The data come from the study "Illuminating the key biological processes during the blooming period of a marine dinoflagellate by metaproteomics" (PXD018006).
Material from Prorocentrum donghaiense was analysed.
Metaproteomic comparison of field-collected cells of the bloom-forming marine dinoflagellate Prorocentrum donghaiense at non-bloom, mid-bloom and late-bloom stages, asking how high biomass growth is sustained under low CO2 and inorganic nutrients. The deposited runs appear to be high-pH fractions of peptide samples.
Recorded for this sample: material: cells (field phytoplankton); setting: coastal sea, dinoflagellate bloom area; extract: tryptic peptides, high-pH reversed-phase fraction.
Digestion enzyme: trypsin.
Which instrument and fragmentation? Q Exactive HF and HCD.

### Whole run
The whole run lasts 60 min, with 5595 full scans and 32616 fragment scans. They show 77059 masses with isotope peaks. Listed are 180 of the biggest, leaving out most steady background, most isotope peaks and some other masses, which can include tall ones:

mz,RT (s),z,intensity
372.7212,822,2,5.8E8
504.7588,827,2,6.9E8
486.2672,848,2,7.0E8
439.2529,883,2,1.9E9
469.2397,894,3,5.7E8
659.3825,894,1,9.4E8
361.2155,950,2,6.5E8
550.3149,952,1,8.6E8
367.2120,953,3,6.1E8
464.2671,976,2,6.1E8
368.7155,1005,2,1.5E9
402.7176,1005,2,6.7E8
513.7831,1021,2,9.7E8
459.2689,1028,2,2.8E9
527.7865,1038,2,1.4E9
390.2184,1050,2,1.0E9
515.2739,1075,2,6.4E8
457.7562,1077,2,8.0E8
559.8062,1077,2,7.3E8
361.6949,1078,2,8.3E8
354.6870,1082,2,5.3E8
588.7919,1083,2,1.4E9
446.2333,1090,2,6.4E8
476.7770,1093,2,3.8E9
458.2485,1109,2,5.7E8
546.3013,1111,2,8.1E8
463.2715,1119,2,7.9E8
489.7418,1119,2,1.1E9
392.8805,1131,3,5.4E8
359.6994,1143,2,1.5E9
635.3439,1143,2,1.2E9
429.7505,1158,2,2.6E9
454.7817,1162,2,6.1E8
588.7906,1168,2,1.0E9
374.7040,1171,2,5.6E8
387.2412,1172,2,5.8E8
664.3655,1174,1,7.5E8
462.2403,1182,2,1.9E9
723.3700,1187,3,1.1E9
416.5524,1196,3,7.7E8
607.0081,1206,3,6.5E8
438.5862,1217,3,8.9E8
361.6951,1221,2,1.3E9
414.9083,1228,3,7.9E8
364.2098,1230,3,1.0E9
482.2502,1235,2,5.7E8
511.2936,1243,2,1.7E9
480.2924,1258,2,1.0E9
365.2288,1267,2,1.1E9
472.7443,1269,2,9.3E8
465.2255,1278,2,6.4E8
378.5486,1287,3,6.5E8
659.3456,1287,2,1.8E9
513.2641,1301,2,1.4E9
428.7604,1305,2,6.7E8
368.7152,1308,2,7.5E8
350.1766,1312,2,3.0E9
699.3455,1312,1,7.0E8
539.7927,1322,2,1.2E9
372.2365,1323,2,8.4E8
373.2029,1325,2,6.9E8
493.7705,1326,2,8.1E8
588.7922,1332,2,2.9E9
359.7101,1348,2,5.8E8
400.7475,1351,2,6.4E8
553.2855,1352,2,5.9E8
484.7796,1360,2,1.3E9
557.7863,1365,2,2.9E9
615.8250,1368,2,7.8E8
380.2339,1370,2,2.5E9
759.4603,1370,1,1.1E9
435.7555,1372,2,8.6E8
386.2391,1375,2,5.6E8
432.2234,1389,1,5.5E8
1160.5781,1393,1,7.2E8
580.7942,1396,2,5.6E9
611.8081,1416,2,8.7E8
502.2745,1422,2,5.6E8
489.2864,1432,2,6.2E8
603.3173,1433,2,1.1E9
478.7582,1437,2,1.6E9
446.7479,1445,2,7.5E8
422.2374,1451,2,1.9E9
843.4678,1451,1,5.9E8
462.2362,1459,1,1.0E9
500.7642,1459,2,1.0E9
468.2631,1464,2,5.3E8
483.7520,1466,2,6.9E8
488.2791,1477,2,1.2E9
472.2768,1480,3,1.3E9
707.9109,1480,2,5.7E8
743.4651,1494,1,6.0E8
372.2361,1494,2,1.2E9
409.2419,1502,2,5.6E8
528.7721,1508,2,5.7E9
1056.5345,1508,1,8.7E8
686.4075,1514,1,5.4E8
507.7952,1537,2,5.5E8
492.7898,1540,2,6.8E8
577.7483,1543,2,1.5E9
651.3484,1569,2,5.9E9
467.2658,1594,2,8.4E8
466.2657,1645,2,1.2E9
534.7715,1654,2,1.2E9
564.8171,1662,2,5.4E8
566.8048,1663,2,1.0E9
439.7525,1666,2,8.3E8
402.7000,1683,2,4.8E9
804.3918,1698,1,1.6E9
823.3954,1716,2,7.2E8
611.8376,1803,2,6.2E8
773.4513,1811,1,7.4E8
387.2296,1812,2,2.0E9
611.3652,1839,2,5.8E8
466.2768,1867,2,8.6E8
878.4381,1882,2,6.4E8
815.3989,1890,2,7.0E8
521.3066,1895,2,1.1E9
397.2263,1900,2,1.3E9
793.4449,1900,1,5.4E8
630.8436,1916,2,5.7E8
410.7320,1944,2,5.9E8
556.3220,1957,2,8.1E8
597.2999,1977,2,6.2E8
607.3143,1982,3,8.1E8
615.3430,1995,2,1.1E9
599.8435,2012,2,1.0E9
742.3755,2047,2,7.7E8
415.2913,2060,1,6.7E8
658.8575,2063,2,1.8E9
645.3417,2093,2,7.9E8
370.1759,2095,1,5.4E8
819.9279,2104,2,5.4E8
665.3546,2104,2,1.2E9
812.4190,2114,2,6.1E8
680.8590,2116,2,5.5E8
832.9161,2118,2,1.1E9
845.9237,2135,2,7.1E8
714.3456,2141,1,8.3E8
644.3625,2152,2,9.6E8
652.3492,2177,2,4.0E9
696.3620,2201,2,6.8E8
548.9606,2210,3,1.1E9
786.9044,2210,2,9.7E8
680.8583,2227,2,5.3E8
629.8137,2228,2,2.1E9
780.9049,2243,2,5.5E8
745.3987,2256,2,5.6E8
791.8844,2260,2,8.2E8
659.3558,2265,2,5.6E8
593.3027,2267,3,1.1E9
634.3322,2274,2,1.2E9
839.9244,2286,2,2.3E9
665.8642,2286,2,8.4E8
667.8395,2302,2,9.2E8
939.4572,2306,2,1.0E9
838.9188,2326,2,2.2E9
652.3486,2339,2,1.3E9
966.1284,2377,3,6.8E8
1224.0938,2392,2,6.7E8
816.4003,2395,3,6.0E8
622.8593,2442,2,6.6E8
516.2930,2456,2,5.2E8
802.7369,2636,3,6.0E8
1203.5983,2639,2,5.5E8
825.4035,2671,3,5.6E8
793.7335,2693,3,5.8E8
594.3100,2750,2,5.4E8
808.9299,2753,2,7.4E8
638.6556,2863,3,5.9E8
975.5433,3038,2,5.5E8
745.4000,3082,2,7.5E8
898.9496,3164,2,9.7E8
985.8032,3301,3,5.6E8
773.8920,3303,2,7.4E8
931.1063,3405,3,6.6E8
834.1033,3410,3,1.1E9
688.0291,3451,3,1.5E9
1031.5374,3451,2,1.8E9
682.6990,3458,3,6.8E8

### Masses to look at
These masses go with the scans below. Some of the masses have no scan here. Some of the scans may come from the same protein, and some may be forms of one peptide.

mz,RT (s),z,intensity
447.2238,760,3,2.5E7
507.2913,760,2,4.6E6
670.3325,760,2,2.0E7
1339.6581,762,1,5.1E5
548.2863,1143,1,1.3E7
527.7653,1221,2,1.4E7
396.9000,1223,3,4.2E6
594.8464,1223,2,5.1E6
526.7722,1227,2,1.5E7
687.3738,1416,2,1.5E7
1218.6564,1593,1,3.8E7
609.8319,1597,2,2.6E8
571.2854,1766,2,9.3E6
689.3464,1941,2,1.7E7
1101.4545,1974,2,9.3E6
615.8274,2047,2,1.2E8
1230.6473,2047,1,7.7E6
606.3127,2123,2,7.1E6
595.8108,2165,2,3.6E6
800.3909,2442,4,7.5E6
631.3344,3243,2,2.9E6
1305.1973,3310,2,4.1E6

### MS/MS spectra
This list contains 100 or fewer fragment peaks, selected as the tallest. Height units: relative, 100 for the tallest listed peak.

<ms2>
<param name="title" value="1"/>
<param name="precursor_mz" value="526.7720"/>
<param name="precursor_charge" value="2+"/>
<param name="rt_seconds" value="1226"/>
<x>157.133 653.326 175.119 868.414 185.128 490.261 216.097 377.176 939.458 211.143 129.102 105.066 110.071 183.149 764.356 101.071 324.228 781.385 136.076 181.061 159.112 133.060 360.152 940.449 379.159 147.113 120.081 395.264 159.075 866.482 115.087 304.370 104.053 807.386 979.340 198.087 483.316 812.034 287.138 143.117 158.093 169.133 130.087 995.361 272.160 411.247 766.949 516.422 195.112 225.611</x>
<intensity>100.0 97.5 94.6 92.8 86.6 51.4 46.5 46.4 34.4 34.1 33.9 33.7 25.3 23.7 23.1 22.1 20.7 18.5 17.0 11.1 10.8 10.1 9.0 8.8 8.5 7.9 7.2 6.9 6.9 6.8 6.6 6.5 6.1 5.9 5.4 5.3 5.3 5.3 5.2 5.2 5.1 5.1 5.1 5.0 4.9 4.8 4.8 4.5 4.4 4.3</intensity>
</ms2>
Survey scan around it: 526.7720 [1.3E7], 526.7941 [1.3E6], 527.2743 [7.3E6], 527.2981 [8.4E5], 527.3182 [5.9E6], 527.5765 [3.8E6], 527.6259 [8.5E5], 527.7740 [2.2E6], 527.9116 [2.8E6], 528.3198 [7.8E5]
Assigned peaks:
* 175.119 = y1
* 377.176 = y3
* 490.261 = y4
* 653.326 = y5
* 781.385 = y6
* 868.414 = y7
* 939.458 = y8
* 185.128 = b2
* 272.160 = b3
* 158.093 = y1-NH3
* 360.152 = y3-NH3
* 764.356 = y6-NH3
* 157.133 = a2
* 159.075 = AS internal
* 198.087 = SQ-H2O internal
* 216.097 = SQ internal
* 379.159 = SQY internal
* 101.071 = immonium Q
* 136.076 = immonium Y
Best match: LASQYISDR
Estimated confidence: 0.99
Not ruled out: none found
From: Clp R domain-containing protein (PCOR1329_LOCUS84172, A0ABN9YAV7, Prorocentrum cordatum)

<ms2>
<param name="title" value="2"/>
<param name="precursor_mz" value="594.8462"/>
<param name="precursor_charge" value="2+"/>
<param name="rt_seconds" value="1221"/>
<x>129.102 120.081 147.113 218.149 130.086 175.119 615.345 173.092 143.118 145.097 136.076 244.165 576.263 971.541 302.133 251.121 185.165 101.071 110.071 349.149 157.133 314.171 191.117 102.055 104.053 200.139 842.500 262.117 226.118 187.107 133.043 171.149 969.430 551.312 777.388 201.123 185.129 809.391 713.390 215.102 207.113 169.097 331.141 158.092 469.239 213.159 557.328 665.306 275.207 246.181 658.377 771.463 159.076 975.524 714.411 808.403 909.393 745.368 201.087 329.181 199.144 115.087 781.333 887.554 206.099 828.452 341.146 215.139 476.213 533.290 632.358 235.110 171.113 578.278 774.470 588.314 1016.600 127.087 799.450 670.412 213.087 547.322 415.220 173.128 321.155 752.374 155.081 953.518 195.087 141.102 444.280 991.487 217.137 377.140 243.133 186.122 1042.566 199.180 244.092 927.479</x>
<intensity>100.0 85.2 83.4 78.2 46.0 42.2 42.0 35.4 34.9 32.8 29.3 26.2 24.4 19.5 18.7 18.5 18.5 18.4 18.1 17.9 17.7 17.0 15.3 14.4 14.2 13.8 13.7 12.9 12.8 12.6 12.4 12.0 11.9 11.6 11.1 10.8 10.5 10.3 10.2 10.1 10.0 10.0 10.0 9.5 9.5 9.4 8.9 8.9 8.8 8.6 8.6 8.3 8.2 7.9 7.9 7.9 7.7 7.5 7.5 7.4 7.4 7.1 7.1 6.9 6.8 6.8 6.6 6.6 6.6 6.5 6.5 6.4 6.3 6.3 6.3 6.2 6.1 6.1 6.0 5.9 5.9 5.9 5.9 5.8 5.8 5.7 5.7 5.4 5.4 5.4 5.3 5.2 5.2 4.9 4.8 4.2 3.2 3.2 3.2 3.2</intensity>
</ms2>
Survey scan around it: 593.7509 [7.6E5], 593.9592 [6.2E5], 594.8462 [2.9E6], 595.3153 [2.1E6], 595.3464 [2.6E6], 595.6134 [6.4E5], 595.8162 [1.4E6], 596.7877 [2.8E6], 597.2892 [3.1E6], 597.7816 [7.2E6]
Assigned peaks:
* 147.113 = y1
* 218.149 = y2
* 632.358 = y6
* 774.470 = y7
* 887.554 = y8
* 444.280 = y8^2+
* 1016.600 = y9
* 173.092 = b2
* 302.133 = b3
* 415.220 = b4
* 557.328 = b5
* 658.377 = b6
* 771.463 = b7
* 842.500 = b8
* 971.541 = b9
* 1042.566 = b10
* 129.102 = y1-H2O
* 130.086 = y1-NH3
* 200.139 = y2-H2O
* 201.123 = y2-NH3
* 329.181 = y3-H2O
* 155.081 = b2-H2O
* 953.518 = b9-H2O
* 145.097 = a2
* 314.171 = AEL internal
* 102.055 = immonium E
Best match: TAELK[Methyl]TLAEAK
Estimated confidence: 0.90
Not ruled out: none found
From: Uncharacterized protein (PCOR1329_LOCUS23992, A0ABN9RUY7, Prorocentrum cordatum)

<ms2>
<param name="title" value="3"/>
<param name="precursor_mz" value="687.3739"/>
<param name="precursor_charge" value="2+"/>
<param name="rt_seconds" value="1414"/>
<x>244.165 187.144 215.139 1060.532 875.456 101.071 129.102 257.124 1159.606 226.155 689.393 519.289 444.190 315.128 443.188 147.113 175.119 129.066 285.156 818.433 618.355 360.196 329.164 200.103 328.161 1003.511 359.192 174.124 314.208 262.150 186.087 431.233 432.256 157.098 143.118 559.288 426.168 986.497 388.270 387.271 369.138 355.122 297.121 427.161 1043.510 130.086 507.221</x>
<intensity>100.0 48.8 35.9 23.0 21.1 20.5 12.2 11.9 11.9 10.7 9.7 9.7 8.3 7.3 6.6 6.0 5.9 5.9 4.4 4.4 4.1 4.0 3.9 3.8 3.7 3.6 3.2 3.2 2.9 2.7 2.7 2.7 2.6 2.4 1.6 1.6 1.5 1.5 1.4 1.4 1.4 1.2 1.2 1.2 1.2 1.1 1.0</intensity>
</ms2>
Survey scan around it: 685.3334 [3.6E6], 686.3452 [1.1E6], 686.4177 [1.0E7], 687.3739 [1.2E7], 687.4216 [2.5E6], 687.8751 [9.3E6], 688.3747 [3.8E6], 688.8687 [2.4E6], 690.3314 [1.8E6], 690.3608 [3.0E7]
Assigned peaks:
* 175.119 = y1
* 262.150 = y2
* 432.256 = y4
* 519.289 = y5
* 618.355 = y6
* 689.393 = y7
* 818.433 = y8
* 875.456 = y9
* 1003.511 = y10
* 1060.532 = y11
* 1159.606 = y12
* 215.139 = b2
* 314.208 = b3
* 1043.510 = y11-NH3
* 187.144 = a2
* 129.102 = VG-CO internal
* 157.098 = VG internal
* 186.087 = GQ internal
* 285.156 = VGQ internal
* 297.121 = QGE-H2O internal
* 315.128 = QGE internal
* 101.071 = immonium Q
Best match: TIVGQGEAVSAVSR
Estimated confidence: 0.99
Not ruled out: none found
From: Clp R domain-containing protein (PCOR1329_LOCUS84172, A0ABN9YAV7, Prorocentrum cordatum)

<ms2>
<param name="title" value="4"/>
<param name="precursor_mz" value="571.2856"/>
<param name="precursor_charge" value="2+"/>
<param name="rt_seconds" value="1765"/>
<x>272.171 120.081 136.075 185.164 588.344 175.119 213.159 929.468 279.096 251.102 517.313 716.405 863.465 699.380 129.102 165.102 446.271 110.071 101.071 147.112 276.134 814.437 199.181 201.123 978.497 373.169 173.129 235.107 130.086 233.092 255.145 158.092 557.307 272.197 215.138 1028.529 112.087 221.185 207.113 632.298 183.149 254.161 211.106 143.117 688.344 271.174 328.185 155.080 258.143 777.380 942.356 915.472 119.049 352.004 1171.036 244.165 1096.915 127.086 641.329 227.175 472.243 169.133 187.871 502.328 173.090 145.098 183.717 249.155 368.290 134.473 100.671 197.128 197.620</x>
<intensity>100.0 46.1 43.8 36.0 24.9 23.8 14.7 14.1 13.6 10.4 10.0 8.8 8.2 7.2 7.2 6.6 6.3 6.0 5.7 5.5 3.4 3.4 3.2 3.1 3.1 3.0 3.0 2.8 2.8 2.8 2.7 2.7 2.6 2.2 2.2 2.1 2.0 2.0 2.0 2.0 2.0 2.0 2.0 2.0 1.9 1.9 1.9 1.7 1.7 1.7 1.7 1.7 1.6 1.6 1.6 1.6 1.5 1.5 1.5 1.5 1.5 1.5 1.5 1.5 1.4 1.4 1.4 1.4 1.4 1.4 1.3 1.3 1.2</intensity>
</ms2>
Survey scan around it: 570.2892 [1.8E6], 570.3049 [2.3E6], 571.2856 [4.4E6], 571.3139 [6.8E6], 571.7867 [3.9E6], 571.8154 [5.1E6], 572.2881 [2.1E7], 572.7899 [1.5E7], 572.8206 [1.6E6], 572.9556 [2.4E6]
Assigned peaks:
* 175.119 = y1
* 446.271 = y4
* 517.313 = y5
* 588.344 = y6
* 716.405 = y7
* 863.465 = y8
* 978.497 = y9
* 279.096 = b2
* 158.092 = y1-NH3
* 271.174 = y2-NH3
* 699.380 = y7-NH3
* 251.102 = a2
* 197.128 = TL-H2O internal
* 215.138 = TL internal
* 276.134 = FQ internal
* 101.071 = immonium Q
* 112.087 = immonium R-NH3
* 120.081 = immonium F
* 136.075 = immonium Y
Best match: YDFQAAGTLR
Estimated confidence: 0.99
Not ruled out: none found
From: CAP-Gly domain-containing protein (PCOR1329_LOCUS39408, A0ABN9TJ15, Prorocentrum cordatum)

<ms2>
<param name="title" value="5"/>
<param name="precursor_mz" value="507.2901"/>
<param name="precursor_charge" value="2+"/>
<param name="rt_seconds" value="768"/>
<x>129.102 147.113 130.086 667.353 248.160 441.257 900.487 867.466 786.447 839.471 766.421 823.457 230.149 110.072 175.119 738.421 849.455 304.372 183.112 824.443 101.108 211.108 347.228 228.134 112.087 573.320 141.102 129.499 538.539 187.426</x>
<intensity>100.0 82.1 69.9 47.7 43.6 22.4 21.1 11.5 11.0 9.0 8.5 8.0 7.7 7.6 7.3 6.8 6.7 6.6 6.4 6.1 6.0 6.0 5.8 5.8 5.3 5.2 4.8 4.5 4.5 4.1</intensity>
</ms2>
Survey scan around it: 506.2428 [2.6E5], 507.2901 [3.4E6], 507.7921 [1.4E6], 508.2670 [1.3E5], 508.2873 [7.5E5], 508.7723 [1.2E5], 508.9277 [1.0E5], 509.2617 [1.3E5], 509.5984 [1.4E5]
Assigned peaks:
* 147.113 = y1
* 248.160 = y2
* 347.228 = y3
* 573.320 = y5
* 786.447 = y7
* 900.487 = y8
* 228.134 = b2
* 441.257 = b4
* 667.353 = b6
* 766.421 = b7
* 867.466 = b8
* 129.102 = y1-H2O
* 130.086 = y1-NH3
* 230.149 = y2-H2O
* 211.108 = b2-NH3
* 849.455 = b8-H2O
* 738.421 = a7
* 839.471 = a8
* 101.108 = immonium K
* 112.087 = immonium R-NH3
Best match: LNGRPEVTK
Estimated confidence: 0.99
Not ruled out: none found
From: Uncharacterized protein (PCOR1329_LOCUS53963, A0ABN9V2A4, Prorocentrum cordatum)

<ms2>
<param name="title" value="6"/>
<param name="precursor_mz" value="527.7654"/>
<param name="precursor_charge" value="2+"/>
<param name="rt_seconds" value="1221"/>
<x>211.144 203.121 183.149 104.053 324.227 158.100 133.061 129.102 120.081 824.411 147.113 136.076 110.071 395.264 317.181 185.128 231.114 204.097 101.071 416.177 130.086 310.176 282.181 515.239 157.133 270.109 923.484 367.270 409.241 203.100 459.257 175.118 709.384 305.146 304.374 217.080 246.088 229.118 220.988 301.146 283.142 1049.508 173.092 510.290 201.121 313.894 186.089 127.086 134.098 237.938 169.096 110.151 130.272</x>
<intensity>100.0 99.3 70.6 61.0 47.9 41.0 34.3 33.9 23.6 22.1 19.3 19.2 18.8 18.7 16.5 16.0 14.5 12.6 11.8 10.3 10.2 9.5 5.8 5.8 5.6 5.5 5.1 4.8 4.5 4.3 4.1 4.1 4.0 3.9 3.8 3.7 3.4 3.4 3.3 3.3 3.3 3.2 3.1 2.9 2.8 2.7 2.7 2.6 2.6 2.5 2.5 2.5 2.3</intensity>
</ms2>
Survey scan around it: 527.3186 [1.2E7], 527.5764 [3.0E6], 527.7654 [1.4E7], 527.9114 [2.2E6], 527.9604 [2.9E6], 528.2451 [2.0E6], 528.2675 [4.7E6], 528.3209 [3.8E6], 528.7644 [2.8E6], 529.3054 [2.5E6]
Assigned peaks:
* 147.113 = y1
* 310.176 = y2
* 409.241 = y3
* 709.384 = y6
* 824.411 = y7
* 923.484 = y8
* 231.114 = b2
* 129.102 = y1-H2O
* 130.086 = y1-NH3
* 203.121 = a2
* 416.177 = DTAQ internal
* 101.071 = immonium Q
* 104.053 = immonium M
* 136.076 = immonium Y
Best match: MVDTAQVYK
Estimated confidence: 0.99
Not ruled out: none found
From: NADP-dependent oxidoreductase domain-containing protein (PCOR1329_LOCUS56603, A0ABN9XPF9, Prorocentrum cordatum)

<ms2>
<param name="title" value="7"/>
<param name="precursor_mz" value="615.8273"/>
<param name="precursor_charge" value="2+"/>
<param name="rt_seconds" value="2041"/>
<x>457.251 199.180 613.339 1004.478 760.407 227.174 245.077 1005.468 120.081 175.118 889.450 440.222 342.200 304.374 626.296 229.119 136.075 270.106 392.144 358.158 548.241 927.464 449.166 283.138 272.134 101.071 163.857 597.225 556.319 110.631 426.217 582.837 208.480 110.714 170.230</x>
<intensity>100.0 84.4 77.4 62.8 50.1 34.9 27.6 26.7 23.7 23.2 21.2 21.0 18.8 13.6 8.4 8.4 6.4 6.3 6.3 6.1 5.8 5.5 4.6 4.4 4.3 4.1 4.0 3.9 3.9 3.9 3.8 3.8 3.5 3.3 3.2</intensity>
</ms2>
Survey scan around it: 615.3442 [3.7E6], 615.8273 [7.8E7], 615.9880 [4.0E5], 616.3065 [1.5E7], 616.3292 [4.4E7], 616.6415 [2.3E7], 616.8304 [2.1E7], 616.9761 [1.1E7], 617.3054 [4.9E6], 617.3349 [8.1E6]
Assigned peaks:
* 175.118 = y1
* 457.251 = y4
* 556.319 = y5
* 613.339 = y6
* 760.407 = y7
* 889.450 = y8
* 1004.478 = y9
* 227.174 = b2
* 342.200 = b3
* 272.134 = y2-NH3
* 440.222 = y4-NH3
* 199.180 = a2
* 229.119 = LD internal
* 245.077 = DE internal
* 283.138 = PAN internal
* 358.158 = LDE internal
* 392.144 = DEF internal
* 449.166 = DEFG internal
* 120.081 = immonium F
Best match: LLDEFGVPANR
Estimated confidence: 0.99
Not ruled out: none found
From: L-dopachrome isomerase (PCOR1329_LOCUS14754, A0ABN9QTC8, Prorocentrum cordatum)

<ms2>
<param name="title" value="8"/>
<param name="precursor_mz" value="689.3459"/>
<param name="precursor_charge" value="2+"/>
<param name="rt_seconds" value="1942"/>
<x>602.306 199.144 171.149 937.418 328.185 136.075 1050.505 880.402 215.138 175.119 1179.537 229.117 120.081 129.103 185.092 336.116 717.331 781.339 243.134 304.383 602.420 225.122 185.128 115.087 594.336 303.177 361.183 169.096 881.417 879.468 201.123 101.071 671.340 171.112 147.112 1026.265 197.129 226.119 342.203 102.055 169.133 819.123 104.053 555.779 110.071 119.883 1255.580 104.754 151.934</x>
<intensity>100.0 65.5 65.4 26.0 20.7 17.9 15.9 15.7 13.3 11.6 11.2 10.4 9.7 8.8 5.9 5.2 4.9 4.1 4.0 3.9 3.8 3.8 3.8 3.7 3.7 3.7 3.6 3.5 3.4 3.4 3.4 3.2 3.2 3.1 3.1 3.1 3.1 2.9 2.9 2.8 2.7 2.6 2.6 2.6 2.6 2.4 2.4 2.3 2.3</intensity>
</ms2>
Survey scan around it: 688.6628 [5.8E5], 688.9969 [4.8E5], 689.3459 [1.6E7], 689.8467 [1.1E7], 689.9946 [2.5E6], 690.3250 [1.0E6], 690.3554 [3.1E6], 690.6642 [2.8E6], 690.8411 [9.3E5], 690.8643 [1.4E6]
Assigned peaks:
* 175.119 = y1
* 303.177 = y3
* 602.306 = y6
* 717.331 = y7
* 880.402 = y8
* 937.418 = y9
* 1050.505 = y10
* 1179.537 = y11
* 199.144 = b2
* 328.185 = b3
* 171.149 = a2
* 169.096 = PA internal
* 171.112 = LG internal
* 201.123 = VE-CO internal
* 215.138 = EL-CO internal
* 225.122 = EL-H2O internal
* 229.117 = VE internal
* 243.134 = EL internal
* 336.116 = GYD internal
* 342.203 = VEL internal
* 102.055 = immonium E
* 104.053 = immonium M
* 136.075 = immonium Y
Best match: VVELGYDPAMGAR
Estimated confidence: 0.99
Not ruled out: none found
From: Clp R domain-containing protein (PCOR1329_LOCUS84172, A0ABN9YAV7, Prorocentrum cordatum)

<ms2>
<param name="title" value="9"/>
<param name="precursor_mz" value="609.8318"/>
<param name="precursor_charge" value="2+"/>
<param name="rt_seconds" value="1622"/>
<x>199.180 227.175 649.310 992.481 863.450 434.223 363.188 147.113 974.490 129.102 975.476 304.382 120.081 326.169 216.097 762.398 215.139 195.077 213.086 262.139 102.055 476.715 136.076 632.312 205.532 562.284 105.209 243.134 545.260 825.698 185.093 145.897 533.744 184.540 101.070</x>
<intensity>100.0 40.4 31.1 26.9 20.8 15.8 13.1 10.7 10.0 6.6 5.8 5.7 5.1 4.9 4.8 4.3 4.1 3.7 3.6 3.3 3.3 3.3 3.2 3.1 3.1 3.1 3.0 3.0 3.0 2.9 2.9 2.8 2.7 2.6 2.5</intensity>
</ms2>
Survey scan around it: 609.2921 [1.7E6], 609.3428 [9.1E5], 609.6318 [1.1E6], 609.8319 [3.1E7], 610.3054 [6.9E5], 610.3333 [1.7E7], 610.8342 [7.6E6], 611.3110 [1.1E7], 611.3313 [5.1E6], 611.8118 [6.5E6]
Assigned peaks:
* 147.113 = y1
* 262.139 = y2
* 363.188 = y3
* 434.223 = y4
* 562.284 = y5
* 649.310 = y6
* 762.398 = y7
* 863.450 = y8
* 992.481 = y9
* 227.175 = b2
* 129.102 = y1-H2O
* 545.260 = y5-NH3
* 974.490 = y9-H2O
* 975.476 = y9-NH3
* 199.180 = a2
* 215.139 = TL internal
* 216.097 = SQ internal
* 243.134 = LE internal
* 101.070 = immonium Q
* 102.055 = immonium E
Best match: LLETLSQATDK
Estimated confidence: 0.99
Not ruled out: none found
From: Glutamine amidotransferase type-2 domain-containing protein (PCOR1329_LOCUS48007, A0ABN9UEZ1, Prorocentrum cordatum)

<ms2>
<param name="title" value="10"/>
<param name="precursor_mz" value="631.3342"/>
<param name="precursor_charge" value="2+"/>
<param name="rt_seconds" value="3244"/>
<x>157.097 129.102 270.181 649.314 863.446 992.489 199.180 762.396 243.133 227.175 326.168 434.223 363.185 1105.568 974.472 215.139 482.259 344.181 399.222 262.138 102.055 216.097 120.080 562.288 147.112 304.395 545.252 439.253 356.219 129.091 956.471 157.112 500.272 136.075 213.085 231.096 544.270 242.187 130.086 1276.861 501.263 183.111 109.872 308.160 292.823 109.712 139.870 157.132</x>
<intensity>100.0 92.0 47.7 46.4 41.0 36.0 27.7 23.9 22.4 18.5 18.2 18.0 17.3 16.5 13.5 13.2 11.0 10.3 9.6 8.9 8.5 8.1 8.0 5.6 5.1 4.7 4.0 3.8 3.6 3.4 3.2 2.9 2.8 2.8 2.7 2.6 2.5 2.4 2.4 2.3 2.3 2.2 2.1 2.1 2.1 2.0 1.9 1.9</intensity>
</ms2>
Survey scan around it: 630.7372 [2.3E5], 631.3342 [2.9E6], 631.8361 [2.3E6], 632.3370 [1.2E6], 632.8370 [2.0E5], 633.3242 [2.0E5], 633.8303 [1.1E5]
Relative to scan 9, the neutral mass is about 43.00 Da heavier. The peaks in common include scan 9's y2, y3, y4, y5, y6, y7, y8 and y9. Moved by the same mass: that scan's b2 to 270.181.
Assigned peaks:
* 147.112 = y1
* 262.138 = y2
* 363.185 = y3
* 434.223 = y4
* 562.288 = y5
* 649.314 = y6
* 762.396 = y7
* 863.446 = y8
* 992.489 = y9
* 1105.568 = y10
* 157.097 = b1
* 270.181 = b2
* 399.222 = b3
* 500.272 = b4
* 130.086 = y1-NH3
* 544.270 = y5-H2O
* 545.252 = y5-NH3
* 974.472 = y9-H2O
* 482.259 = b4-H2O
* 129.102 = a1
* 242.187 = a2
* 213.085 = ET-H2O internal
* 215.139 = TL internal
* 216.097 = SQ internal
* 231.096 = ET internal
* 243.133 = LE internal
* 326.168 = LET-H2O internal
* 344.181 = LET internal
* 102.055 = immonium E
Best match: [Carbamyl]-LLETLSQATDK
Estimated confidence: 0.85
Not ruled out: none found
From: Glutamine amidotransferase type-2 domain-containing protein (PCOR1329_LOCUS48007, A0ABN9UEZ1, Prorocentrum cordatum)

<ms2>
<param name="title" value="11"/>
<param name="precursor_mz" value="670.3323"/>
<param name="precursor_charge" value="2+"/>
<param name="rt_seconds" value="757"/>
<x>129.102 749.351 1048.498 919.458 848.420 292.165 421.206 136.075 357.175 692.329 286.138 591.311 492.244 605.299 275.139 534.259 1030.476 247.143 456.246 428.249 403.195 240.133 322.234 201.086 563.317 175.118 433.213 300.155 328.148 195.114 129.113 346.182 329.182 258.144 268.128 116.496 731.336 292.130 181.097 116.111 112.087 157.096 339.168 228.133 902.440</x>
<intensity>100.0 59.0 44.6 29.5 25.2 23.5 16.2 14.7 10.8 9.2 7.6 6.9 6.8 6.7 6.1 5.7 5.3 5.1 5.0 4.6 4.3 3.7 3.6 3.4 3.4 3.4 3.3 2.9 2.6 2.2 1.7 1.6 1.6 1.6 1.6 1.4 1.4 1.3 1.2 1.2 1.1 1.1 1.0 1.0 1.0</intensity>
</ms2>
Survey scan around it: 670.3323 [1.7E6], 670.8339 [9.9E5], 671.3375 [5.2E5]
Assigned peaks:
* 175.118 = y1
* 346.182 = y4
* 433.213 = y5
* 534.259 = y6
* 605.299 = y7
* 692.329 = y8
* 749.351 = y9
* 848.420 = y10
* 919.458 = y11
* 1048.498 = y12
* 292.165 = b2
* 421.206 = b3
* 492.244 = b4
* 591.311 = b5
* 731.336 = y9-H2O
* 275.139 = b2-NH3
* 403.195 = b3-H2O
* 563.317 = a5
* 129.102 = VG-CO internal
* 157.096 = VG internal
* 201.086 = EA internal
* 228.133 = AVG internal
* 240.133 = KE-H2O internal
* 258.144 = KE internal
* 300.155 = EAV internal
* 329.182 = KEA internal
* 357.175 = EAVG internal
* 428.249 = KEAV internal
* 112.087 = immonium R-NH3
* 129.113 = immonium R
* 136.075 = immonium Y
Best match: YKEAVGSATSGGGR
Estimated confidence: 0.99
Not ruled out: none found
From: Homoserine dehydrogenase (PCOR1329_LOCUS59739, A0ABN9VRR8, Prorocentrum cordatum)

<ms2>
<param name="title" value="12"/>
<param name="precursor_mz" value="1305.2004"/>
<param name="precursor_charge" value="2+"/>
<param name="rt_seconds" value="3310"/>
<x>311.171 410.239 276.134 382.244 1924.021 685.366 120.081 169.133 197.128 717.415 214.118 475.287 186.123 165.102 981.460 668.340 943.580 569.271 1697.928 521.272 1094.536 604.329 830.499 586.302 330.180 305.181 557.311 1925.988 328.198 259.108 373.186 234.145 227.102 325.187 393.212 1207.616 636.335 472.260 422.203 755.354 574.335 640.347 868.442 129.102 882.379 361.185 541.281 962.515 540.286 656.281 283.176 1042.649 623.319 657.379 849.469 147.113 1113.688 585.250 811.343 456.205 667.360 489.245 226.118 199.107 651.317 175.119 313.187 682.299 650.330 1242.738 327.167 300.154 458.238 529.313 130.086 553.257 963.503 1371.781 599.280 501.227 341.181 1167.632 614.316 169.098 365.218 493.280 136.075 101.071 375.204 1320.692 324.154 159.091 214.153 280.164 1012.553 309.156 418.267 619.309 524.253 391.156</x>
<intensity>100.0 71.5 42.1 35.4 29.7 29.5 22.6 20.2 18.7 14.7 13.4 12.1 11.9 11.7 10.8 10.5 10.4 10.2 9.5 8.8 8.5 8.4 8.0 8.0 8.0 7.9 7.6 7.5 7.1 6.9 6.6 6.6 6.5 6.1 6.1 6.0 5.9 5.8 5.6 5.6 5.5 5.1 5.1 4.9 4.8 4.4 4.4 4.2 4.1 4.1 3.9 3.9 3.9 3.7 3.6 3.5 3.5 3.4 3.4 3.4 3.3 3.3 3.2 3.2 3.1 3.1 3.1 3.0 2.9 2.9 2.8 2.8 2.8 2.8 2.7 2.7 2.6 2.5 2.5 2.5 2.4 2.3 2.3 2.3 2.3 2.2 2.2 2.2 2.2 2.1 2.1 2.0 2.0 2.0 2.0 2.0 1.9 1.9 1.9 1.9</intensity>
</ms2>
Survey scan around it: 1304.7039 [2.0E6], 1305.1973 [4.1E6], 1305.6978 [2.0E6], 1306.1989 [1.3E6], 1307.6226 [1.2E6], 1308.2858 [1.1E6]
Assigned peaks:
* 147.113 = y1
* 234.145 = y2
* 305.181 = y3
* 418.267 = y4
* 475.287 = y5
* 604.329 = y6
* 717.415 = y7
* 830.499 = y8
* 943.580 = y9
* 1042.649 = y10
* 1113.688 = y11
* 1242.738 = y12
* 1371.781 = y13
* 1697.928 = y16
* 849.469 = y16^2+
* 1924.021 = y18
* 962.515 = y18^2+
* 276.134 = b2
* 373.186 = b3
* 472.260 = b4
* 586.302 = b5
* 685.366 = b6
* 129.102 = y1-H2O
* 130.086 = y1-NH3
* 259.108 = b2-NH3
* 569.271 = b5-NH3
* 667.360 = b6-H2O
* 668.340 = b6-NH3
* 300.154 = EAV internal
* 309.156 = PTQ-H2O internal
* 311.171 = PVN internal
* 313.187 = VNV internal
* 324.154 = PEP internal
* 325.187 = QPV internal
* 327.167 = PTQ internal
* 410.239 = PVNV internal
* 456.205 = EPTQ internal
* 585.250 = PTQEE internal
* 636.335 = PVNVPE internal
* 682.299 = PEPTQE internal
* 101.071 = immonium Q
* 120.081 = immonium F
Best match: FQPVNVPEPTQEEAVLILEGLASK as its M+1 isotope
Estimated confidence: 0.99
Not ruled out: none found
From: Clp R domain-containing protein (PCOR1329_LOCUS84172, A0ABN9YAV7, Prorocentrum cordatum)

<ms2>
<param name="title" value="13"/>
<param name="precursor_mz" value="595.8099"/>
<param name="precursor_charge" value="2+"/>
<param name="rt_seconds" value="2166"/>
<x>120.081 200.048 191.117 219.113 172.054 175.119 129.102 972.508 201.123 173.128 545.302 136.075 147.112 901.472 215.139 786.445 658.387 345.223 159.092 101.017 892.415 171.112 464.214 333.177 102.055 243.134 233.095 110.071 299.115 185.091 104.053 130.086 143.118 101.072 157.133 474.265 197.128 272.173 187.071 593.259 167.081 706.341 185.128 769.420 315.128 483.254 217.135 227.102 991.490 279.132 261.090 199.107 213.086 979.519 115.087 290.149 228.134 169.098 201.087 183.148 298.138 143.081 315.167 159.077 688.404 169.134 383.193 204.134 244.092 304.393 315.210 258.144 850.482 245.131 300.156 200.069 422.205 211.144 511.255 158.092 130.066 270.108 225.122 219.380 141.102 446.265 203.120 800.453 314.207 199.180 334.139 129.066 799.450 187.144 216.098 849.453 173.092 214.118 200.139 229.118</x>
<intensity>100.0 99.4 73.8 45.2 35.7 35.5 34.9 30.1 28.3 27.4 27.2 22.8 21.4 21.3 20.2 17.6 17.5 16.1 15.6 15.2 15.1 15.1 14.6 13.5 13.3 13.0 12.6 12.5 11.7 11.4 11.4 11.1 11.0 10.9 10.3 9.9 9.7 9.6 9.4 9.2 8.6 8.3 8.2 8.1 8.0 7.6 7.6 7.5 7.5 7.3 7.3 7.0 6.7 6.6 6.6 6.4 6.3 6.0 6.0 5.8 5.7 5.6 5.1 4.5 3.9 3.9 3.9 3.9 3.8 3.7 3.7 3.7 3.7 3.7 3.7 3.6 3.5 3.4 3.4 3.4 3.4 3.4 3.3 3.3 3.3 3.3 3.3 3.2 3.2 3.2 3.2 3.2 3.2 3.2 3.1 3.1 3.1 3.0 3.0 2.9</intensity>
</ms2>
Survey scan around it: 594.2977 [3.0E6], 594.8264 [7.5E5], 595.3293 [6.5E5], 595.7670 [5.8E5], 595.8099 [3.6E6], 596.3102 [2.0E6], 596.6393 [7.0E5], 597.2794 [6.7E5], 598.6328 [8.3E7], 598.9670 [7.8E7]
Assigned peaks:
* 175.119 = y1
* 345.223 = y3
* 474.265 = y4
* 545.302 = y5
* 658.387 = y6
* 786.445 = y7
* 901.472 = y8
* 972.508 = y9
* 219.113 = b2
* 290.149 = b3
* 158.092 = y1-NH3
* 769.420 = y7-NH3
* 191.117 = a2
* 300.156 = EGL internal
* 315.128 = ADQ internal
* 334.139 = FAD internal
* 101.072 = immonium Q
* 102.055 = immonium E
* 120.081 = immonium F
Best match: AFADQLAEGLR
Estimated confidence: 0.99
Not ruled out: none found
From: Uncharacterized protein (PCOR1329_LOCUS50618, A0ABN9UQ72, Prorocentrum cordatum)

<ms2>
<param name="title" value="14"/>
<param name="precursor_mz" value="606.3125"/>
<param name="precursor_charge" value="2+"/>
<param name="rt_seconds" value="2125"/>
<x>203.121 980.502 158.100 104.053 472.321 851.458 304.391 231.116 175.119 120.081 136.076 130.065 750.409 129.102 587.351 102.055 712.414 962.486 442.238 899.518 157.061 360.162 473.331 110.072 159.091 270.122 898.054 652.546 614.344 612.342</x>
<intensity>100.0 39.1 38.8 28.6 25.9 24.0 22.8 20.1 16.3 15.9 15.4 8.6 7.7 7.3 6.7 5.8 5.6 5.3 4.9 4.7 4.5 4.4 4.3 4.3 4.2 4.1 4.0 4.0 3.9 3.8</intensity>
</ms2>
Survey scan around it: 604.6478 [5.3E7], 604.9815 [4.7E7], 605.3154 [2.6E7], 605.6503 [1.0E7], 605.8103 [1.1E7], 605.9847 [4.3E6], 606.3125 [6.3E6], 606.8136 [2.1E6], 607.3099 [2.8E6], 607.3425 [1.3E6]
Assigned peaks:
* 175.119 = y1
* 472.321 = y4
* 587.351 = y5
* 750.409 = y6
* 851.458 = y7
* 980.502 = y8
* 231.116 = b2
* 360.162 = b3
* 962.486 = y8-H2O
* 203.121 = a2
* 102.055 = immonium E
* 104.053 = immonium M
* 136.076 = immonium Y
Best match: MVETYDALLR as its M+1 isotope
Estimated confidence: 0.99
Not ruled out: none found
From: NADP-dependent oxidoreductase domain-containing protein (PCOR1329_LOCUS56603, A0ABN9XPF9, Prorocentrum cordatum)

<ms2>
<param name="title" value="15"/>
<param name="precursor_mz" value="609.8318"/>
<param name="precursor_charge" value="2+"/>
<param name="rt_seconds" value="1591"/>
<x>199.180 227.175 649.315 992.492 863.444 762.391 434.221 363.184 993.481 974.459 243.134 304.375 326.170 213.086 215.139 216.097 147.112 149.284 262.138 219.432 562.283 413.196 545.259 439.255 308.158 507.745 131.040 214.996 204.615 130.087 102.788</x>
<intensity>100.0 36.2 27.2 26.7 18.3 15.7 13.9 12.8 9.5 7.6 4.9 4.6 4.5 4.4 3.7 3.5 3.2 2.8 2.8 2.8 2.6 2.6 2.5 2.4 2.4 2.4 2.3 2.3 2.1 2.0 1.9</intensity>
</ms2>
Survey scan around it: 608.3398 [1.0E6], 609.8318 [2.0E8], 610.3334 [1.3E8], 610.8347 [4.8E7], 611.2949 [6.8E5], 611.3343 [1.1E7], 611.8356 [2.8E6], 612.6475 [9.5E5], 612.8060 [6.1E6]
Same precursor as scan 9. The peaks in common include that scan's y2, y3, y4, y5, y6, y7, y8 and y9.
Assigned peaks:
* 147.112 = y1
* 262.138 = y2
* 363.184 = y3
* 434.221 = y4
* 562.283 = y5
* 649.315 = y6
* 762.391 = y7
* 863.444 = y8
* 992.492 = y9
* 227.175 = b2
* 130.087 = y1-NH3
* 545.259 = y5-NH3
* 439.255 = b4-H2O
* 199.180 = a2
* 215.139 = TL internal
* 216.097 = SQ internal
* 243.134 = LE internal
Best match: LLETLSQATDK
Estimated confidence: 0.99
Not ruled out: none found
From: Glutamine amidotransferase type-2 domain-containing protein (PCOR1329_LOCUS48007, A0ABN9UEZ1, Prorocentrum cordatum)

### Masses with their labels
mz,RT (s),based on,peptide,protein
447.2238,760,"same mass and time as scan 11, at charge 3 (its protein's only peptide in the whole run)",YKEAVGSATSGGGR,Homoserine dehydrogenase (A0ABN9VRR8) (rests on one peptide)
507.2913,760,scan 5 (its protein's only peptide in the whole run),LNGRPEVTK,Uncharacterized protein (A0ABN9V2A4) (rests on one peptide)
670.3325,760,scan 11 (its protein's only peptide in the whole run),YKEAVGSATSGGGR,Homoserine dehydrogenase (A0ABN9VRR8) (rests on one peptide)
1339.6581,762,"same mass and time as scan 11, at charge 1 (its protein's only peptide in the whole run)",YKEAVGSATSGGGR,Homoserine dehydrogenase (A0ABN9VRR8) (rests on one peptide)
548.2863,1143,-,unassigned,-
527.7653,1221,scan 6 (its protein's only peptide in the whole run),MVDTAQVYK,NADP-dependent oxidoreductase domain-containing protein (A0ABN9XPF9) (rests on one peptide)
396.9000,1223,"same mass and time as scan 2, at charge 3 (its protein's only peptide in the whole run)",TAELK[Methyl]TLAEAK,Uncharacterized protein (A0ABN9RUY7) (rests on one peptide)
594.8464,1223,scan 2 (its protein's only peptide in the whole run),TAELK[Methyl]TLAEAK,Uncharacterized protein (A0ABN9RUY7) (rests on one peptide)
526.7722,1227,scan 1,LASQYISDR,Clp R domain-containing protein (A0ABN9YAV7)
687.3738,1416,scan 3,TIVGQGEAVSAVSR,Clp R domain-containing protein (A0ABN9YAV7)
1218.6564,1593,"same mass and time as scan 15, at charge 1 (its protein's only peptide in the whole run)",LLETLSQATDK,Glutamine amidotransferase type-2 domain-containing protein (A0ABN9UEZ1) (rests on one peptide)
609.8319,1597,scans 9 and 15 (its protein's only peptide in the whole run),LLETLSQATDK,Glutamine amidotransferase type-2 domain-containing protein (A0ABN9UEZ1) (rests on one peptide)
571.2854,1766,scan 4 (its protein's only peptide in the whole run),YDFQAAGTLR,CAP-Gly domain-containing protein (A0ABN9TJ15) (rests on one peptide)
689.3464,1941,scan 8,VVELGYDPAMGAR,Clp R domain-containing protein (A0ABN9YAV7)
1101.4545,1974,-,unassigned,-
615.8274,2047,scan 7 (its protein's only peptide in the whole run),LLDEFGVPANR,L-dopachrome isomerase (A0ABN9QTC8) (rests on one peptide)
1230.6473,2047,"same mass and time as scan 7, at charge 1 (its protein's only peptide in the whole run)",LLDEFGVPANR,L-dopachrome isomerase (A0ABN9QTC8) (rests on one peptide)
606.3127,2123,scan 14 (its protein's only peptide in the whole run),MVETYDALLR as its M+1 isotope,NADP-dependent oxidoreductase domain-containing protein (A0ABN9XPF9) (rests on one peptide)
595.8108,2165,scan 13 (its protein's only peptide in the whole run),AFADQLAEGLR,Uncharacterized protein (A0ABN9UQ72) (rests on one peptide)
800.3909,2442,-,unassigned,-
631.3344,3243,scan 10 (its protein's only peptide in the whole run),[Carbamyl]-LLETLSQATDK,Glutamine amidotransferase type-2 domain-containing protein (A0ABN9UEZ1) (rests on one peptide)
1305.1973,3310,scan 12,FQPVNVPEPTQEEAVLILEGLASK as its M+1 isotope,Clp R domain-containing protein (A0ABN9YAV7)

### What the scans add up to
- Scans 1, 3, 8 and 12: 4 peptides of Clp R domain-containing protein (PCOR1329_LOCUS84172, A0ABN9YAV7, Prorocentrum cordatum). These scans cover residues 453-476, 496-504, 690-703 and 938-950 of its 1025 residues.
- Scans 6 and 14: 2 peptides of NADP-dependent oxidoreductase domain-containing protein (PCOR1329_LOCUS56603, A0ABN9XPF9, Prorocentrum cordatum). These scans cover residues 126-134 and 197-206 of its 446 residues.